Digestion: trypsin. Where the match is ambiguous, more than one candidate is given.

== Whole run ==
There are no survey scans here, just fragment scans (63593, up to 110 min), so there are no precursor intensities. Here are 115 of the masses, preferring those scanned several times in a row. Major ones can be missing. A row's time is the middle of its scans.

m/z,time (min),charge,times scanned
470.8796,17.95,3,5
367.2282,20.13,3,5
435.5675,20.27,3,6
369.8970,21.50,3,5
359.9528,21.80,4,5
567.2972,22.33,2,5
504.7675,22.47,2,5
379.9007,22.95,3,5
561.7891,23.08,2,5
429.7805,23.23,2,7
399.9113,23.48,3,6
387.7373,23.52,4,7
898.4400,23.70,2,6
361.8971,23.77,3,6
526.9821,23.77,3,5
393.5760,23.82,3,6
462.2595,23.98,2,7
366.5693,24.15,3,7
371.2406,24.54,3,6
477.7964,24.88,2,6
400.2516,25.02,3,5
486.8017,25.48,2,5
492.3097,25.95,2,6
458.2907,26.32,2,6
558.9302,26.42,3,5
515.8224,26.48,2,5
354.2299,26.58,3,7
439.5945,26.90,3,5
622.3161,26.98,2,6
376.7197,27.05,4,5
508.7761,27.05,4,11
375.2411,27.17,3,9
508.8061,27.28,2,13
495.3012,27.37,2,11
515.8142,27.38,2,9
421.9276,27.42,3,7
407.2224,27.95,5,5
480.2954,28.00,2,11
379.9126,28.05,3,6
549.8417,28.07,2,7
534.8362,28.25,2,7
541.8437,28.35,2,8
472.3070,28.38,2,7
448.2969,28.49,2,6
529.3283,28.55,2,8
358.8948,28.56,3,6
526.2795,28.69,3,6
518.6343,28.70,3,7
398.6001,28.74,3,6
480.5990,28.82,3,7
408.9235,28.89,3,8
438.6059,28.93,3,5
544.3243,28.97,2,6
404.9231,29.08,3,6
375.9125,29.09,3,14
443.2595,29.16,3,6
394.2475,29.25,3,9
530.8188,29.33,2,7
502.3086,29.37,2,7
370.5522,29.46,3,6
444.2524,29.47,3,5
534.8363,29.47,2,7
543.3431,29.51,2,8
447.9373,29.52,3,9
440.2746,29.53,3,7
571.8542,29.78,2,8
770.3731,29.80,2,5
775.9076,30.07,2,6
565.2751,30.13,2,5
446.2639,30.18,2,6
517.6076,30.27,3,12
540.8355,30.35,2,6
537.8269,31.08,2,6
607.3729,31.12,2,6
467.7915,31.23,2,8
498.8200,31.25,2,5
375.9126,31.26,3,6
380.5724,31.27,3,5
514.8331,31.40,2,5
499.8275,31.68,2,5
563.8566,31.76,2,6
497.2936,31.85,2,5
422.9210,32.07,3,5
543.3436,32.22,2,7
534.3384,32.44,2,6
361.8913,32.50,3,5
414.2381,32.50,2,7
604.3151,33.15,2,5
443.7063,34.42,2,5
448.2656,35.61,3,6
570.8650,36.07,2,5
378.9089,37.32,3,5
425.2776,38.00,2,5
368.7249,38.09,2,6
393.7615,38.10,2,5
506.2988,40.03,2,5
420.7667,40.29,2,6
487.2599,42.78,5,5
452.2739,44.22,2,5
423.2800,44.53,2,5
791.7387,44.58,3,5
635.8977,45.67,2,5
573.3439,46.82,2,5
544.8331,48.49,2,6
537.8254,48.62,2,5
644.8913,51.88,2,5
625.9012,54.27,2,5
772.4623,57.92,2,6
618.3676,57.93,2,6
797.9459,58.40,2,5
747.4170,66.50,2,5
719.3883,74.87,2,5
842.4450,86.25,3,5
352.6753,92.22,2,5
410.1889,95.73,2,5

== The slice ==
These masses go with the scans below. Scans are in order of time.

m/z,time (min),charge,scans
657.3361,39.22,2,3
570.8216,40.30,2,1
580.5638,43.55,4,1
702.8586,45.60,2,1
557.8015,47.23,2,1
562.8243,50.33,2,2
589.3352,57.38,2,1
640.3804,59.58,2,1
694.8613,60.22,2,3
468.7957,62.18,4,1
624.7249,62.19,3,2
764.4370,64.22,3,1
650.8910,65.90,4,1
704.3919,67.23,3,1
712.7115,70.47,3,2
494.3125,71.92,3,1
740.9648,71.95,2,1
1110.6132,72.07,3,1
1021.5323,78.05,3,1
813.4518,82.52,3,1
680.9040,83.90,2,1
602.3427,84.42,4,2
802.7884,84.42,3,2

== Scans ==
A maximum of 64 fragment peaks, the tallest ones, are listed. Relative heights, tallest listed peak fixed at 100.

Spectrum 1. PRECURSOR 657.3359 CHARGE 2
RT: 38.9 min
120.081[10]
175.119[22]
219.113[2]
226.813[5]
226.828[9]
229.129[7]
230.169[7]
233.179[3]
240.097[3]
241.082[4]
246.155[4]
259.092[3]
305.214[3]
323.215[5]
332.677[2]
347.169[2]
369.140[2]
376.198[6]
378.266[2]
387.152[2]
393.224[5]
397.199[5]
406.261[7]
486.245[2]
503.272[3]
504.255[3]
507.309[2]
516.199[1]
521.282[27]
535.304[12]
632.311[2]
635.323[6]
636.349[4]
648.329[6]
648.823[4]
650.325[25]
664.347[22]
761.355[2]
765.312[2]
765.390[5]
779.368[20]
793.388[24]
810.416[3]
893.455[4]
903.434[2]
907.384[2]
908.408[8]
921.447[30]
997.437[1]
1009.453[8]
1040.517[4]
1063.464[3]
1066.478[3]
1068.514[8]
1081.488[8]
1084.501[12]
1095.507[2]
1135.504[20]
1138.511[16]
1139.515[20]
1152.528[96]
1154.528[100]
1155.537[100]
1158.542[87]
Explained peaks: {"175.119": "y1", "246.155": "y2", "393.224": "y3", "521.282": "y4", "650.325": "y5", "779.368": "y6", "908.408": "y7", "406.261": "b1", "535.304": "b2", "664.347": "b3", "793.388": "b4", "921.447": "b5", "1068.514": "b6", "229.129": "y2-NH3", "376.198": "y3-NH3", "503.272": "y4-H2O", "504.255": "y4-NH3", "632.311": "y5-H2O", "761.355": "y6-H2O", "903.434": "b5-H2O", "378.266": "a1", "507.309": "a2", "636.349": "a3", "765.390": "a4", "893.455": "a5", "1040.517": "a6", "648.329": "p-H2O 2+", "648.823": "p-NH3 2+", "347.169": "internal QFA", "369.140": "internal EEQ-H2O", "387.152": "internal EEQ", "120.081": "imm(F)", "305.214": "intact tag"}
Top candidate: [+304.2071]-TEEEQFAR [firm]

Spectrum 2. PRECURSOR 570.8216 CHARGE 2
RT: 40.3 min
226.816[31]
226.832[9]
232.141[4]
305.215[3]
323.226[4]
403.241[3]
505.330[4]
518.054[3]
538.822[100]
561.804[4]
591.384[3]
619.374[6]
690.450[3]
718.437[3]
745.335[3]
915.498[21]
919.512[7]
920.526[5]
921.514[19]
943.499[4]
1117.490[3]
Explained peaks: {"505.330": "b2", "619.374": "b3", "718.437": "b4", "591.384": "a3", "690.450": "a4", "538.822": "p-CH4SO 2+", "305.215": "intact tag"}
Top candidate: [+304.2071]-SINVTM[+15.9949]R [good]

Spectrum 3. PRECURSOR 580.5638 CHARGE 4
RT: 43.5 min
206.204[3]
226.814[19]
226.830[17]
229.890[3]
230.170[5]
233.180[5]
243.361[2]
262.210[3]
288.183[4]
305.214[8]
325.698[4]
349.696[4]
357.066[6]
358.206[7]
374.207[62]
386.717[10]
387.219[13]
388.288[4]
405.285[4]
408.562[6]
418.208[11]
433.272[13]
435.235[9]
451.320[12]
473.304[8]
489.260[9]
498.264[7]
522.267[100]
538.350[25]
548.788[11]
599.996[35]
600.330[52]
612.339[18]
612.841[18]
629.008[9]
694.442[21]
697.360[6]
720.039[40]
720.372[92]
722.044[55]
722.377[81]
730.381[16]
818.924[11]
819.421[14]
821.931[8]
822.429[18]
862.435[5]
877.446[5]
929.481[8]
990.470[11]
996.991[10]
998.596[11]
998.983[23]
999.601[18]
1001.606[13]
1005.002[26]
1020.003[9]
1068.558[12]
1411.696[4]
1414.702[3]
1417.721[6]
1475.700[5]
Explained peaks: {"435.235": "y3", "522.267": "y4", "612.339": "y8 2+", "408.562": "y8 3+", "288.183": "b2 2+", "374.207": "b4 2+", "498.264": "b6 2+", "548.788": "b7 2+", "599.996": "b11 3+", "629.008": "b12 3+", "418.208": "y3-NH3", "730.381": "b4-NH3", "877.446": "b5-NH3", "489.260": "b6-H2O 2+", "305.214": "intact tag", "600.330": "b11 3+ isotope", "612.841": "y8 2+ isotope"}
Top candidate: [+304.2071]-NRGDFTTPGK[+304.2071]DSPYR [fair]

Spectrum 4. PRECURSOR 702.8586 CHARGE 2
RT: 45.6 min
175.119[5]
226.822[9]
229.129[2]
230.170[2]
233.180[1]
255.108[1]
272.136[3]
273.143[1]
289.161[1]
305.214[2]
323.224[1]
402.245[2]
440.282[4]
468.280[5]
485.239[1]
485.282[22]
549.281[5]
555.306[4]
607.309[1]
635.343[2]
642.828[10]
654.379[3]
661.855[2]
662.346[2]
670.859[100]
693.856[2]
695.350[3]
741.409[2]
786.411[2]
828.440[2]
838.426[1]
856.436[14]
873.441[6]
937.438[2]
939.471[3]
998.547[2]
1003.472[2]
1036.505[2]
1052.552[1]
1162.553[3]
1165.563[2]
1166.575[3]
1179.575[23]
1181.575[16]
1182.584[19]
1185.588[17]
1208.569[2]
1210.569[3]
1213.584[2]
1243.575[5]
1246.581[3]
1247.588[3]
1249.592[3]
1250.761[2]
Explained peaks: {"175.119": "y1", "289.161": "y2", "402.245": "y3", "549.281": "y4", "937.438": "y8", "468.280": "b1", "555.306": "b2", "654.379": "b3", "741.409": "b4", "856.436": "b5", "1003.472": "b6", "272.136": "y2-NH3", "485.282": "y4-CH4SO", "786.411": "y7-CH4SO", "873.441": "y8-CH4SO", "838.426": "b5-H2O", "939.471": "b6-CH4SO", "1052.552": "b7-CH4SO", "440.282": "a1", "828.440": "a5", "670.859": "p-CH4SO 2+", "693.856": "p-H2O 2+", "305.214": "intact tag"}
Top candidate: [+304.2071]-YSVSDM[+15.9949]INR [firm]

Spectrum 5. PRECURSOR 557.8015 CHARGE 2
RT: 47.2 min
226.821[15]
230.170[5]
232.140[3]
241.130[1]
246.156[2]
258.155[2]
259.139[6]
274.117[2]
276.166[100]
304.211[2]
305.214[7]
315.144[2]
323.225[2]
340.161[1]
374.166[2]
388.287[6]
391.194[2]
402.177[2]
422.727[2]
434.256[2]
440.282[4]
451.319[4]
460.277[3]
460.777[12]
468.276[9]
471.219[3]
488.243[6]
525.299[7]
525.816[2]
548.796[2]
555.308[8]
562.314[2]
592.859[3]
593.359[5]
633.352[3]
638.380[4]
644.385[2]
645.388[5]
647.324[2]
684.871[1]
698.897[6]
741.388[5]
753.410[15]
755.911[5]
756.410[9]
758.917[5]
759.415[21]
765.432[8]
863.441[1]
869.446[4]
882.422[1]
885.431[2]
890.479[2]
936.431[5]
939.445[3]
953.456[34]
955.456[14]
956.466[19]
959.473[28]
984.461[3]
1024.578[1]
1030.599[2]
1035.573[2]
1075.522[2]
Explained peaks: none made
Top candidate: unknown

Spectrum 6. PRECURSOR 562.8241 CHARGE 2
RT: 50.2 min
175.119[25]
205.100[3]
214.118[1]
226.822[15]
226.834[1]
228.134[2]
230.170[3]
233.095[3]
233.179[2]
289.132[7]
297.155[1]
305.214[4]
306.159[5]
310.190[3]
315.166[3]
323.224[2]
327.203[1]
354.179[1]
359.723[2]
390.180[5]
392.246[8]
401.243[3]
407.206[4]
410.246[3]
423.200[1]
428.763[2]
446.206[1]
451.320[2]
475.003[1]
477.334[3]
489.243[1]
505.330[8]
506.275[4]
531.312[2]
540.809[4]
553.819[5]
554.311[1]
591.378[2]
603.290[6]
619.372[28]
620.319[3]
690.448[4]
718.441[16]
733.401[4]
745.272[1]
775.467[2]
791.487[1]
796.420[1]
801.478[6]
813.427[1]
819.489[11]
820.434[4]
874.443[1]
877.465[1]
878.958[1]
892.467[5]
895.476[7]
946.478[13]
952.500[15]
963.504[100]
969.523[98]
Relative to scan 2, the neutral mass is about 15.99 Da lighter. Shared peaks include that scan's b2, b3 and b4.
Explained peaks: {"175.119": "y1", "306.159": "y2", "407.206": "y3", "506.275": "y4", "620.319": "y5", "733.401": "y6", "392.246": "b1", "505.330": "b2", "619.372": "b3", "718.441": "b4", "819.489": "b5", "289.132": "y2-NH3", "390.180": "y3-NH3", "603.290": "y5-NH3", "801.478": "b5-H2O", "477.334": "a2", "591.378": "a3", "690.448": "a4", "553.819": "p-H2O 2+", "554.311": "p-NH3 2+", "297.155": "internal NVT-H2O", "315.166": "internal NVT", "327.203": "internal INV", "446.206": "internal NVTM", "305.214": "intact tag"}
Top candidate: [+304.2071]-SINVTMR [firm]

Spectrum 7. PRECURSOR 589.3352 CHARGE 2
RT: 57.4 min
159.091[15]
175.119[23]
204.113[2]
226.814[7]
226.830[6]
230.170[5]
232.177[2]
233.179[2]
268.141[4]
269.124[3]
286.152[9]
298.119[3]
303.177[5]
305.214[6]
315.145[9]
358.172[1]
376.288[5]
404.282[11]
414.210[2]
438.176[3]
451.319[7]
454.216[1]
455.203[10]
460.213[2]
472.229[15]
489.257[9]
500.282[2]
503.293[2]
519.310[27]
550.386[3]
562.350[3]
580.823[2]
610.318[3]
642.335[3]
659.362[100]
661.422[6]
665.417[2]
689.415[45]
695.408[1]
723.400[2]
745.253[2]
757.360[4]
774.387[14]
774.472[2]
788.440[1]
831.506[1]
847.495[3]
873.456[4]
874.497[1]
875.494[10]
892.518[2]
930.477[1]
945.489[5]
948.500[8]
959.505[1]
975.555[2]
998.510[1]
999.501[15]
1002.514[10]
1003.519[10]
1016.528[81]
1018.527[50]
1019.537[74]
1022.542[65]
Explained peaks: {"175.119": "y1", "303.177": "y2", "489.257": "y3", "659.362": "y5", "774.387": "y6", "404.282": "b1", "519.310": "b2", "689.415": "b4", "875.494": "b5", "286.152": "y2-NH3", "472.229": "y3-NH3", "642.335": "y5-NH3", "757.360": "y6-NH3", "376.288": "a1", "562.350": "a3", "661.422": "a4", "847.495": "a5", "580.823": "p-NH3 2+", "315.145": "internal WQ", "414.210": "internal VWQ", "159.091": "imm(W)", "305.214": "intact tag"}
Top candidate: [+304.2071]-VDAVWQR [good]

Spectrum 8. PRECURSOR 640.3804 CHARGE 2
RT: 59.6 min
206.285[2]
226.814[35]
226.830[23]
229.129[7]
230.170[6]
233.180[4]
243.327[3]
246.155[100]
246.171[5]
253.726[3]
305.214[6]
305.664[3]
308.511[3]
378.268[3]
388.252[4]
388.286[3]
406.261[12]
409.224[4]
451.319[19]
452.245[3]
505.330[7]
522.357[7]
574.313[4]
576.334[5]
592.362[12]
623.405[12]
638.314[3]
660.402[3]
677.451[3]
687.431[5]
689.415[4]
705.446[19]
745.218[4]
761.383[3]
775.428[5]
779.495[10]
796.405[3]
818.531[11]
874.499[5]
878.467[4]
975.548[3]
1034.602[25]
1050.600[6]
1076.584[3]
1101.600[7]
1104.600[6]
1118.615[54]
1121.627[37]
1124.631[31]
Explained peaks: {"246.155": "y2", "775.428": "y7", "874.499": "y8", "406.261": "b1", "505.330": "b2", "592.362": "b3", "705.446": "b4", "818.531": "b5", "1034.602": "b7", "229.129": "y2-NH3", "687.431": "b4-H2O", "378.268": "a1", "677.451": "a4", "305.214": "intact tag"}
Top candidate: [+304.2071]-TVSLITDAR [firm]

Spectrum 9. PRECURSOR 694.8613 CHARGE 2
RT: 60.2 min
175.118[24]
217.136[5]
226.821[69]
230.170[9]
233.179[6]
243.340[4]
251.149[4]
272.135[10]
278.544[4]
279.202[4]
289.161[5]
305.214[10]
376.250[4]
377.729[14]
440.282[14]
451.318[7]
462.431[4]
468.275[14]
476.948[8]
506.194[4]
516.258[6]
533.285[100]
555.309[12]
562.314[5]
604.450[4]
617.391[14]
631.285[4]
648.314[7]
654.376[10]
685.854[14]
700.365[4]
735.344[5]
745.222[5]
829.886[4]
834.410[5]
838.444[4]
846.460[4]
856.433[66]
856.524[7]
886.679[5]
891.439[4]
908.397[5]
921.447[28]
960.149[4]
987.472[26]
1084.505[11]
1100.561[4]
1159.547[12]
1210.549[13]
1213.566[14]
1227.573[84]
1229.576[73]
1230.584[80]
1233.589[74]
Compared with scan 4, this peptide measures about 15.99 Da lighter. The peaks in common include scan 4's b1, b2, b3, b5, y1 and y2. Moved by the same mass: scan 4's b6 to 987.472, y4 to 533.285, y8 to 921.447.
Explained peaks: {"175.118": "y1", "289.161": "y2", "533.285": "y4", "648.314": "y5", "735.344": "y6", "834.410": "y7", "921.447": "y8", "468.275": "b1", "555.309": "b2", "654.376": "b3", "856.433": "b5", "987.472": "b6", "1100.561": "b7", "272.135": "y2-NH3", "516.258": "y4-NH3", "631.285": "y5-NH3", "440.282": "a1", "685.854": "p-H2O 2+", "305.214": "intact tag"}
Top candidate: [+304.2071]-YSVSDMINR [firm]

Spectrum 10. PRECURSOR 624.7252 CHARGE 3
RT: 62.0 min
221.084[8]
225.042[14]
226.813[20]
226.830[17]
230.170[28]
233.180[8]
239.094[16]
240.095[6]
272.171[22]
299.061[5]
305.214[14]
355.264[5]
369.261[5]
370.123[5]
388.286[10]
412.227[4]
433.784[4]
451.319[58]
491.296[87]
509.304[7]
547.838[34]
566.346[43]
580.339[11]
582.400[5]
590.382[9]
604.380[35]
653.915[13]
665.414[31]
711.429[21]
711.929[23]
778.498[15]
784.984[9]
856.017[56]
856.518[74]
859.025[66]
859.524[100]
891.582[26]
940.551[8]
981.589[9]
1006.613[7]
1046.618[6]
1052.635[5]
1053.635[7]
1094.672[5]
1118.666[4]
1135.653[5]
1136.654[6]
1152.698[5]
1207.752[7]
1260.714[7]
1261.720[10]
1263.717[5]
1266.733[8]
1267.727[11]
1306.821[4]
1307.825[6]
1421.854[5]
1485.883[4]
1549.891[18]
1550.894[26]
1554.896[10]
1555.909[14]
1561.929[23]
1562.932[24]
Explained peaks: {"451.319": "y1", "566.346": "y2", "665.414": "y3", "778.498": "y4", "891.582": "y5", "1006.613": "y6", "1135.653": "y7", "369.261": "b1 2+", "433.784": "b2 2+", "981.589": "b3", "491.296": "b3 2+", "1094.672": "b4", "547.838": "b4 2+", "1207.752": "b5", "604.380": "b5 2+", "1306.821": "b6", "653.915": "b6 2+", "1421.854": "b7", "711.429": "b7 2+", "305.214": "intact tag", "711.929": "b7 2+ isotope", "1136.654": "y7 isotope", "1307.825": "b6 isotope"}
Top candidate: [+304.2071]-K[+304.2071]EDLLVDK[+304.2071] [firm]

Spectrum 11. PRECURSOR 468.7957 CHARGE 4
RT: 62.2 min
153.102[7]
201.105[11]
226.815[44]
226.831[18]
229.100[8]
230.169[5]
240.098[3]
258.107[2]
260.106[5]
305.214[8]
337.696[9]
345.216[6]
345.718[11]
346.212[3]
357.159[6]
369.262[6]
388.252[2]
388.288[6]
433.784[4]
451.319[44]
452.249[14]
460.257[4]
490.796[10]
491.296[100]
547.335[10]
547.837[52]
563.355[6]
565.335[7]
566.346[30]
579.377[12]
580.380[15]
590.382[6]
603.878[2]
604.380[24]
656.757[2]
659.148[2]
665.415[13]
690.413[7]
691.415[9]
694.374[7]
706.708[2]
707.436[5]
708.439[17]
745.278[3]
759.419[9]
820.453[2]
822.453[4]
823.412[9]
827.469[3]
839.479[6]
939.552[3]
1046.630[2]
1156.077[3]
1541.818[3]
The same neutral mass as scan 10, in a different charge state and at about the same time. Shared peaks include scan 10's b1 2+, b2 2+, b3 2+, b4 2+, b5 2+, y1, y2 and y3.
Explained peaks: {"451.319": "y1", "566.346": "y2", "665.415": "y3", "369.262": "b1 2+", "433.784": "b2 2+", "491.296": "b3 2+", "547.837": "b4 2+", "604.380": "b5 2+", "305.214": "intact tag"}
Top candidate: [+304.2071]-K[+304.2071]EDLLVDK[+304.2071] [firm]

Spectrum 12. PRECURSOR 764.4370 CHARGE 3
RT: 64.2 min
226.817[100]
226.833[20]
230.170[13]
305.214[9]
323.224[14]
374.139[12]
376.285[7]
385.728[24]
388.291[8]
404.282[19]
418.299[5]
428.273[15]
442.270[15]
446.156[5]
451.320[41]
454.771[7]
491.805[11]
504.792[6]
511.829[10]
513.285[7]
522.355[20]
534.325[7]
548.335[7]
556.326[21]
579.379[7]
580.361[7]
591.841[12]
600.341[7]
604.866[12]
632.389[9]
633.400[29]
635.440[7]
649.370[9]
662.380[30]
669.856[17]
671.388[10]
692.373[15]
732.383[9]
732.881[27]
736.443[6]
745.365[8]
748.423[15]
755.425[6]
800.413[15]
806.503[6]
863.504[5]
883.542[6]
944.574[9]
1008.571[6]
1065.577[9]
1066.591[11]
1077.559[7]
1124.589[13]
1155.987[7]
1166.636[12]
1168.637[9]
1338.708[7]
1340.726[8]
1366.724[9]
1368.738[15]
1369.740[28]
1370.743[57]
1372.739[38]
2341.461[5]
Explained peaks: {"451.320": "y1", "522.355": "y2", "635.440": "y3", "1008.571": "y6", "504.792": "y6 2+", "600.341": "b3", "385.728": "b5 2+", "883.542": "b6", "442.270": "b6 2+", "491.805": "b7 2+", "556.326": "b8 2+", "591.841": "b9 2+", "755.425": "b12 2+", "944.574": "y6-CH4SO", "305.214": "intact tag"}
Top candidate: [+304.2071]-ASHLGLVEATPEM[+15.9949]IAK[+304.2071] [firm]

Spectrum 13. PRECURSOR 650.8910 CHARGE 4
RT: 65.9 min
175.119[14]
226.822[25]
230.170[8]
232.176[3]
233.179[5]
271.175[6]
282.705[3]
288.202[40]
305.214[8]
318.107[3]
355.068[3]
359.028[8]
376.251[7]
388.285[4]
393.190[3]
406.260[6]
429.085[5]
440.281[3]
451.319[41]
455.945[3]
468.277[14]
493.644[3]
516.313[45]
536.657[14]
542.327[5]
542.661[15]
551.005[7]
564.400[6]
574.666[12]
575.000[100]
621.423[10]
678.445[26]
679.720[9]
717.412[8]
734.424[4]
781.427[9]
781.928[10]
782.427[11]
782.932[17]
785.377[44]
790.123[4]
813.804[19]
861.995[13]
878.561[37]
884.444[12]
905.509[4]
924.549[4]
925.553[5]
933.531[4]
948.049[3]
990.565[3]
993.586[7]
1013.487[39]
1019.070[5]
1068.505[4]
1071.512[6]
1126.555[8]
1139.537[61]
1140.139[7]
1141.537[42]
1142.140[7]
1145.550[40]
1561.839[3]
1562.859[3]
Explained peaks: {"451.319": "y1", "564.400": "y2", "282.705": "y2 2+", "621.423": "y3", "678.445": "y4", "878.561": "y6", "993.586": "y7", "406.260": "b1", "933.531": "b5", "455.945": "b6 3+", "493.644": "b7 3+", "536.657": "b8 3+", "861.995": "b9 2+", "575.000": "b9 3+", "905.509": "b10 2+", "990.565": "b12 2+", "1019.070": "b13 2+", "679.720": "b13 3+", "717.412": "b14 3+", "305.214": "intact tag"}
Top candidate: [+304.2071]-TRELEK[+304.2071]LEN[+0.9840]SLGGIK[+304.2071] [firm]

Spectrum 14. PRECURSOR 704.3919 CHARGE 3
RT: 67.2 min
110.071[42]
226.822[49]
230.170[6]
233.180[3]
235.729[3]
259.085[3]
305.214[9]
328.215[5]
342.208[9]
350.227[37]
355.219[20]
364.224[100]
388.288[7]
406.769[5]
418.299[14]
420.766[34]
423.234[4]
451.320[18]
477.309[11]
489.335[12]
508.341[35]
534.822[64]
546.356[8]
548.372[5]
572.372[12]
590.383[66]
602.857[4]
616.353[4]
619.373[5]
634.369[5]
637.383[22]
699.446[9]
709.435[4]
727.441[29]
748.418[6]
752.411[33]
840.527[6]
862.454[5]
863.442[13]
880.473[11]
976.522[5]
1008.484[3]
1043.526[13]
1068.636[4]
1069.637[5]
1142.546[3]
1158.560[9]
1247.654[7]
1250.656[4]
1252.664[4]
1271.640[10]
Explained peaks: {"451.320": "y1", "508.341": "y2", "637.383": "y3", "752.411": "y4", "880.473": "y5", "1043.526": "y6", "1158.560": "y7", "1271.640": "y8", "418.299": "b1", "489.335": "b2", "590.383": "b3", "727.441": "b4", "364.224": "b4 2+", "840.527": "b5", "420.766": "b5 2+", "477.309": "b6 2+", "1068.636": "b7", "534.822": "b7 2+", "616.353": "b8 2+", "619.373": "y3-H2O", "862.454": "y5-H2O", "863.442": "y5-NH3", "572.372": "b3-H2O", "709.435": "b4-H2O", "355.219": "b4-H2O 2+", "699.446": "a4", "423.234": "internal ATHI", "110.071": "imm(H)", "305.214": "intact tag", "1069.637": "b7 isotope"}
Top candidate: [+304.2071]-IATHILDYQDEGK[+304.2071] [firm]

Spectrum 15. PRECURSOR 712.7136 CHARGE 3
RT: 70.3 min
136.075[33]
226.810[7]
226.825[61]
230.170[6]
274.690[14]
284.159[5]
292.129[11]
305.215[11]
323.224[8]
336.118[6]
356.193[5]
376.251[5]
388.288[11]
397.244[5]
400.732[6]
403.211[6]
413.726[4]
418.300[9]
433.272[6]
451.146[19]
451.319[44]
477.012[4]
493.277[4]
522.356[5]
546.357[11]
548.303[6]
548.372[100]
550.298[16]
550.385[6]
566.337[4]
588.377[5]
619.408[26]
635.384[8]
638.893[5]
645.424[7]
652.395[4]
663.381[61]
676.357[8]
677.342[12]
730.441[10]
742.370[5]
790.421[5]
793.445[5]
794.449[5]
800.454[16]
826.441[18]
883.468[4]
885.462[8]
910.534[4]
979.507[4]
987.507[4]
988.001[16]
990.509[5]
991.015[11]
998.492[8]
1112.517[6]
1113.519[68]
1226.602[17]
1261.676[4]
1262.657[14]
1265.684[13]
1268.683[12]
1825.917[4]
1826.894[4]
Explained peaks: {"451.319": "y1", "548.372": "y2", "274.690": "y2 2+", "619.408": "y3", "910.534": "y5", "493.277": "b2", "550.298": "b3", "663.381": "b4", "826.441": "b5", "883.468": "b6", "998.492": "b7", "1113.519": "b8", "1226.602": "b9", "730.441": "y4-NH3", "635.384": "a4", "292.129": "internal YQ", "336.118": "internal YGD", "451.146": "internal YGDD", "136.075": "imm(Y)", "305.215": "intact tag"}
Top candidate: [+304.2071]-GMGIYGDDIYQAPK[+304.2071] [firm]

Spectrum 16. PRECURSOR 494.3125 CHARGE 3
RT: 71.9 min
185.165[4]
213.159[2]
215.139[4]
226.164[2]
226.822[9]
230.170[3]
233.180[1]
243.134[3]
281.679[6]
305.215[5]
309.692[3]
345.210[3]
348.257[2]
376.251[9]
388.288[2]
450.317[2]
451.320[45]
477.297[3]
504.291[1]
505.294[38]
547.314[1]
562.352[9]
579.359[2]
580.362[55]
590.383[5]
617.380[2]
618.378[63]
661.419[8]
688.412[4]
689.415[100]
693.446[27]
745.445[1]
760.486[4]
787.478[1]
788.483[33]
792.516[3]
Explained peaks: {"451.320": "y1", "226.164": "y1 2+", "580.362": "y2", "693.446": "y3", "792.516": "y4", "376.251": "b1", "505.294": "b2", "618.378": "b3", "689.415": "b4", "788.483": "b5", "562.352": "y2-H2O", "281.679": "y2-H2O 2+", "348.257": "a1", "477.297": "a2", "590.383": "a3", "661.419": "a4", "760.486": "a5", "185.165": "internal VL-CO", "213.159": "internal VL", "215.139": "internal EL-CO", "243.134": "internal EL", "305.215": "intact tag"}
Top candidate: [+304.2071]-AELAVLEK[+304.2071] [firm]

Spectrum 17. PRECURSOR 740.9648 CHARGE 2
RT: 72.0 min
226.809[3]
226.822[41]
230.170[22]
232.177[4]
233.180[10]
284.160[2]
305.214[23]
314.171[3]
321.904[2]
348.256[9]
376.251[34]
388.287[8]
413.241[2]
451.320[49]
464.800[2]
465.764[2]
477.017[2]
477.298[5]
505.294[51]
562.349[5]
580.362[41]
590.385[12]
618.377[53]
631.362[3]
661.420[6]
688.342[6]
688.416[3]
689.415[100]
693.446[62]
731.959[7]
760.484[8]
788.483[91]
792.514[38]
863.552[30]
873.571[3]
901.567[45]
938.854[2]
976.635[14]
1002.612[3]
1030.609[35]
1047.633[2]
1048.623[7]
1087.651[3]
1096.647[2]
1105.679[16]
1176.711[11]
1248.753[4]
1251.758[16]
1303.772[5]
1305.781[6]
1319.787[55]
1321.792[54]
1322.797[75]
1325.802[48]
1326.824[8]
The same neutral mass as scan 16, in a different charge state and at about the same time. Shared peaks include that scan's b2, b3, b4, b5, y1, y2, y3 and y4.
Explained peaks: {"451.320": "y1", "580.362": "y2", "693.446": "y3", "792.514": "y4", "863.552": "y5", "976.635": "y6", "1105.679": "y7", "376.251": "b1", "505.294": "b2", "618.377": "b3", "689.415": "b4", "788.483": "b5", "901.567": "b6", "1030.609": "b7", "562.349": "y2-H2O", "348.256": "a1", "477.298": "a2", "590.385": "a3", "661.420": "a4", "760.484": "a5", "873.571": "a6", "1002.612": "a7", "731.959": "p-H2O 2+", "314.171": "internal ELA", "413.241": "internal ELAV", "305.214": "intact tag"}
Top candidate: [+304.2071]-AELAVLEK[+304.2071] [firm]

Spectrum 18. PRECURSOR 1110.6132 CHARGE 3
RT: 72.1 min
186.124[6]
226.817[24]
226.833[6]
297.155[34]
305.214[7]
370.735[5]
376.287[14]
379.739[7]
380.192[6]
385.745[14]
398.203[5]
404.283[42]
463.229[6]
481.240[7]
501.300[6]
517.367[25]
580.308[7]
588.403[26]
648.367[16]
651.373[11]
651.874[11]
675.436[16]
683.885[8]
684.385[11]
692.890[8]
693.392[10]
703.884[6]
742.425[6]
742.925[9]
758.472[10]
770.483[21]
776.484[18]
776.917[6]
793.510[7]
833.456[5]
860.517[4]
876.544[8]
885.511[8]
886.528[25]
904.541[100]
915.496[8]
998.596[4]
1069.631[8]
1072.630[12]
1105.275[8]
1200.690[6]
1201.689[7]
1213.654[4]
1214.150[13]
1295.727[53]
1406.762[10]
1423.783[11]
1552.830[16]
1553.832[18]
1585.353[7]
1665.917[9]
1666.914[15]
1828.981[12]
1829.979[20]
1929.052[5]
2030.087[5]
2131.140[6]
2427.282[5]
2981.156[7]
Explained peaks: {"770.483": "y3", "385.745": "y3 2+", "885.511": "y4", "998.596": "y5", "1069.631": "y6", "1295.727": "y8", "648.367": "y8 2+", "1423.783": "y9", "1552.830": "y10", "776.917": "y10 2+", "1665.917": "y11", "833.456": "y11 2+", "1828.981": "y12", "1213.654": "y18 2+", "404.283": "b1", "517.367": "b2", "588.403": "b3", "675.436": "b4", "776.484": "b5", "904.541": "b6", "1072.630": "b8", "1200.690": "b9", "1406.762": "y9-NH3", "703.884": "y9-NH3 2+", "758.472": "b5-H2O", "886.528": "b6-H2O", "376.287": "a1", "876.544": "a6", "297.155": "internal QPA", "398.203": "internal TQPA", "305.214": "intact tag", "1201.689": "b9 isotope", "1553.832": "y10 isotope", "1666.914": "y11 isotope", "1829.979": "y12 isotope"}
Top candidate: [+304.2071]-VIASTQPAQTTVYLEQPEAIDYK[+304.2071]R [firm]

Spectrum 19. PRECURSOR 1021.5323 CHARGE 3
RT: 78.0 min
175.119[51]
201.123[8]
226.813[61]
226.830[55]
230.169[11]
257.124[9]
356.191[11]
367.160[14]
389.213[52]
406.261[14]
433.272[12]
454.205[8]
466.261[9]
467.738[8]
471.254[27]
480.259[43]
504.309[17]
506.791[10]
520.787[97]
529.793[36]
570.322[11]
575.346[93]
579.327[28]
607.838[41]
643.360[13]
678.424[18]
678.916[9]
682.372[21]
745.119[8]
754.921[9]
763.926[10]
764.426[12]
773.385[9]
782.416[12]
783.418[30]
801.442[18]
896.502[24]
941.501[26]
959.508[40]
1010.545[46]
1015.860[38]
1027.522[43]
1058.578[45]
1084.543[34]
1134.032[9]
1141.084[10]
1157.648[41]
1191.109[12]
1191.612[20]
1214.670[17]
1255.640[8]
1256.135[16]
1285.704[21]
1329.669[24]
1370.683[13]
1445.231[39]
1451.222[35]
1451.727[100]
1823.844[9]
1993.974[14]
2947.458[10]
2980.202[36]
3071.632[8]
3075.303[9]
Explained peaks: {"175.119": "y1", "389.213": "y3", "1191.109": "y23 2+", "1255.640": "y24 2+", "406.261": "b1", "682.372": "b3", "783.418": "b4", "896.502": "b5", "1010.545": "b6", "1015.860": "p-NH3 3+", "1191.612": "y23 2+ isotope", "1256.135": "y24 2+ isotope"}
Top candidate: [+304.2071]-TFETINPANGNVLATVQAAGREDVDR [good]

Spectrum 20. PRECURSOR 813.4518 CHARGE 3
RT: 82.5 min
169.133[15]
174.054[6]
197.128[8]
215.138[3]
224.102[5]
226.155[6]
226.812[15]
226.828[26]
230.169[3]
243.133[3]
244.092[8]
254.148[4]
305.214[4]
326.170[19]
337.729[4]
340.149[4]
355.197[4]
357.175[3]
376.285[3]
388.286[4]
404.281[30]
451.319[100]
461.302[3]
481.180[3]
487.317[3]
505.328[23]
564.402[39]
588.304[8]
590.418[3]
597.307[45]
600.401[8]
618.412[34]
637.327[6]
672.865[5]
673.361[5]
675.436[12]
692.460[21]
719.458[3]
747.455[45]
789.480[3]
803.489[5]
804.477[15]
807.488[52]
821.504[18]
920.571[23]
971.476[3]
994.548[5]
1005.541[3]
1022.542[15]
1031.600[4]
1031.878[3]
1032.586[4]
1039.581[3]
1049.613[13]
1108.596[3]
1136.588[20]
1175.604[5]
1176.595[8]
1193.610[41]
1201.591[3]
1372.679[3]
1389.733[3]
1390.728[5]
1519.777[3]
Explained peaks: {"451.319": "y1", "564.402": "y2", "692.460": "y3", "807.488": "y4", "920.571": "y5", "1049.613": "y6", "404.281": "b1", "505.328": "b2", "618.412": "b3", "747.455": "b4", "804.477": "b5", "1022.542": "b6", "1136.588": "b7", "1193.610": "b8", "1389.733": "b10", "675.436": "y3-NH3", "789.480": "y4-H2O", "1031.600": "y6-H2O", "1032.586": "y6-NH3", "487.317": "b2-H2O", "600.401": "b3-H2O", "1175.604": "b8-H2O", "376.285": "a1", "590.418": "a3", "719.458": "a4", "994.548": "a6", "1108.596": "a7", "169.133": "internal PV-CO", "197.128": "internal PV", "215.138": "internal TI", "243.133": "internal IE", "244.092": "internal DQ", "254.148": "internal GPV", "326.170": "internal PVE", "357.175": "internal IDQ", "305.214": "intact tag"}
Top candidate: [+304.2071]-VTIEGW[+31.9898]NGPVEIDQIK[+304.2071] [good]

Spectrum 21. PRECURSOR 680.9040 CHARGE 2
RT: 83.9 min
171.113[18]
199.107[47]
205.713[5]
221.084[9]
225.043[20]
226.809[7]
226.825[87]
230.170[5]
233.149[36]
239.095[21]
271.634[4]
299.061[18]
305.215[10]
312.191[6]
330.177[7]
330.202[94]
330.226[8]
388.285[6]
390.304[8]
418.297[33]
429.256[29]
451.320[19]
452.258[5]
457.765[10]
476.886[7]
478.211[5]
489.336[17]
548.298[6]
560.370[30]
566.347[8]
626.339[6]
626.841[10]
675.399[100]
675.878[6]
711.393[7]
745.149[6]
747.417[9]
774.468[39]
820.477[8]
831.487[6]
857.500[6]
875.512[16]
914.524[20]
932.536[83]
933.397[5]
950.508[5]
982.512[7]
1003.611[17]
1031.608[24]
Explained peaks: {"233.149": "y2", "330.202": "y3", "418.297": "b1", "489.336": "b2", "560.370": "b3", "675.399": "b4", "774.468": "b5", "875.512": "b6", "932.536": "b7", "1031.608": "b8", "312.191": "y3-H2O", "857.500": "b6-H2O", "914.524": "b7-H2O", "390.304": "a1", "1003.611": "a8", "171.113": "internal PT-CO", "199.107": "internal PT", "305.215": "intact tag"}
Top candidate: [+304.2071]-LAADVTGVPTL [firm]

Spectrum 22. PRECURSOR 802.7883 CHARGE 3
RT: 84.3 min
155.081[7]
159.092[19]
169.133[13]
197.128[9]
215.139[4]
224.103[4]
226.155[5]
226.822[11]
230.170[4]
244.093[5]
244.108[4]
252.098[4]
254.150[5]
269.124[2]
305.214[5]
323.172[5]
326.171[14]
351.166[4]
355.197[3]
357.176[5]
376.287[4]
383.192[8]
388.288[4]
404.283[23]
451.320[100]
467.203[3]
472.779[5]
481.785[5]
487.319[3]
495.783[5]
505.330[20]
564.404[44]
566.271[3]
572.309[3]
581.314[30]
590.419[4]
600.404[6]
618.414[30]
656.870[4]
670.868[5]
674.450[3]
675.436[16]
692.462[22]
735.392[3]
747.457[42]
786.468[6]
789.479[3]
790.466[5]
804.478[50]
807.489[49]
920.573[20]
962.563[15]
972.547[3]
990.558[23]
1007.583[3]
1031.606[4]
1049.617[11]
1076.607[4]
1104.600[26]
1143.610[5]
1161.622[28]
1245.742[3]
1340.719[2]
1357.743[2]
Compared with scan 20, the neutral mass is about 31.99 Da lighter. Shared peaks include that scan's b4, b5, y1, y2, y3, y4, y5 and y6. Moved by the same mass: scan 20's b6 to 990.558, b7 to 1104.600, b8 to 1161.622, b10 to 1357.743.
Explained peaks: {"451.320": "y1", "564.404": "y2", "692.462": "y3", "807.489": "y4", "920.573": "y5", "1049.617": "y6", "1245.742": "y8", "404.283": "b1", "505.330": "b2", "618.414": "b3", "747.457": "b4", "804.478": "b5", "990.558": "b6", "1104.600": "b7", "1161.622": "b8", "1357.743": "b10", "674.450": "y3-H2O", "675.436": "y3-NH3", "789.479": "y4-H2O", "790.466": "y4-NH3", "1031.606": "y6-H2O", "487.319": "b2-H2O", "600.404": "b3-H2O", "786.468": "b5-H2O", "972.547": "b6-H2O", "1143.610": "b8-H2O", "1340.719": "b10-NH3", "376.287": "a1", "590.419": "a3", "962.563": "a6", "1076.607": "a7", "155.081": "internal GP", "169.133": "internal PV-CO", "197.128": "internal PV", "215.139": "internal TI", "244.093": "internal DQ", "244.108": "internal GW", "254.150": "internal GPV", "269.124": "internal NGP", "326.171": "internal PVE", "357.176": "internal IDQ", "383.192": "internal GPVE", "159.092": "imm(W)", "305.214": "intact tag"}
Top candidate: [+304.2071]-VTIEGWNGPVEIDQIK[+304.2071] [firm]

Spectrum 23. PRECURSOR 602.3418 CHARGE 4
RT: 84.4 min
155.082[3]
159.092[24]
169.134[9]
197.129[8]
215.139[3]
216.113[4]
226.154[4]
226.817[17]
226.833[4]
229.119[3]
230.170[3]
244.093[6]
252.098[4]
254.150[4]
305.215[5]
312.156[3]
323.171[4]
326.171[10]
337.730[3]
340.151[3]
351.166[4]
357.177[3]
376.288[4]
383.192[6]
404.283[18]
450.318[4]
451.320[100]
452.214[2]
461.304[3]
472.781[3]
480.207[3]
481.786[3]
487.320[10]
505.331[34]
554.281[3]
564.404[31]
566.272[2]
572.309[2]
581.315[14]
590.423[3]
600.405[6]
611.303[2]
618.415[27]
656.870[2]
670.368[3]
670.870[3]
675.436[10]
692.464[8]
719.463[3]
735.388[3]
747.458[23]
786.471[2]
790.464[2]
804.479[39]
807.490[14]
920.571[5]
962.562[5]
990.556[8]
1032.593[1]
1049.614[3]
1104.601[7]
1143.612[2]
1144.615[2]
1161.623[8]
Same neutral mass as scan 22, in a different charge state and at about the same time. The peaks in common include scan 22's b7, b8, y1, y2, y3, y4, y5 and y6.
Explained peaks: {"451.320": "y1", "564.404": "y2", "692.464": "y3", "807.490": "y4", "920.571": "y5", "1049.614": "y6", "404.283": "b1", "505.331": "b2", "618.415": "b3", "747.458": "b4", "804.479": "b5", "990.556": "b6", "1104.601": "b7", "1161.623": "b8", "675.436": "y3-NH3", "790.464": "y4-NH3", "1032.593": "y6-NH3", "487.320": "b2-H2O", "600.405": "b3-H2O", "786.471": "b5-H2O", "1143.612": "b8-H2O", "376.288": "a1", "590.423": "a3", "719.463": "a4", "962.562": "a6", "155.082": "internal GP", "169.134": "internal PV-CO", "197.129": "internal PV", "215.139": "internal TI", "229.119": "internal VE", "244.093": "internal DQ", "254.150": "internal GPV", "326.171": "internal PVE", "357.177": "internal IDQ", "383.192": "internal GPVE", "554.281": "internal PVEID", "159.092": "imm(W)", "305.215": "intact tag", "1144.615": "b8-H2O isotope"}
Top candidate: [+304.2071]-VTIEGWNGPVEIDQIK[+304.2071] [firm]

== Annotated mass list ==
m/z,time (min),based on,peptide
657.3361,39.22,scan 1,[+304.2071]-TEEEQFAR
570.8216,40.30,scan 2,[+304.2071]-SINVTM[+15.9949]R
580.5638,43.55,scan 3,[+304.2071]-NRGDFTTPGK[+304.2071]DSPYR (uncertain)
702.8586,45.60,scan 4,[+304.2071]-YSVSDM[+15.9949]INR
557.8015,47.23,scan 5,unlabelled
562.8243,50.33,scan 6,[+304.2071]-SINVTMR
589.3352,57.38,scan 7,[+304.2071]-VDAVWQR
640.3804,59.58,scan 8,[+304.2071]-TVSLITDAR
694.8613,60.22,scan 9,[+304.2071]-YSVSDMINR
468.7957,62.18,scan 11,[+304.2071]-K[+304.2071]EDLLVDK[+304.2071]
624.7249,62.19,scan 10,[+304.2071]-K[+304.2071]EDLLVDK[+304.2071]
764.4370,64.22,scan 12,[+304.2071]-ASHLGLVEATPEM[+15.9949]IAK[+304.2071]
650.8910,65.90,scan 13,[+304.2071]-TRELEK[+304.2071]LEN[+0.9840]SLGGIK[+304.2071]
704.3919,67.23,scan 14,[+304.2071]-IATHILDYQDEGK[+304.2071]
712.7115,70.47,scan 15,[+304.2071]-GMGIYGDDIYQAPK[+304.2071]
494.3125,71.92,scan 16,[+304.2071]-AELAVLEK[+304.2071]
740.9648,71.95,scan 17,[+304.2071]-AELAVLEK[+304.2071]
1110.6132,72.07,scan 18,[+304.2071]-VIASTQPAQTTVYLEQPEAIDYK[+304.2071]R
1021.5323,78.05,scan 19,[+304.2071]-TFETINPANGNVLATVQAAGREDVDR
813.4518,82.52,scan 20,[+304.2071]-VTIEGW[+31.9898]NGPVEIDQIK[+304.2071]
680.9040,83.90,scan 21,[+304.2071]-LAADVTGVPTL
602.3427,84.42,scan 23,[+304.2071]-VTIEGWNGPVEIDQIK[+304.2071]
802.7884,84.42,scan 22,[+304.2071]-VTIEGWNGPVEIDQIK[+304.2071]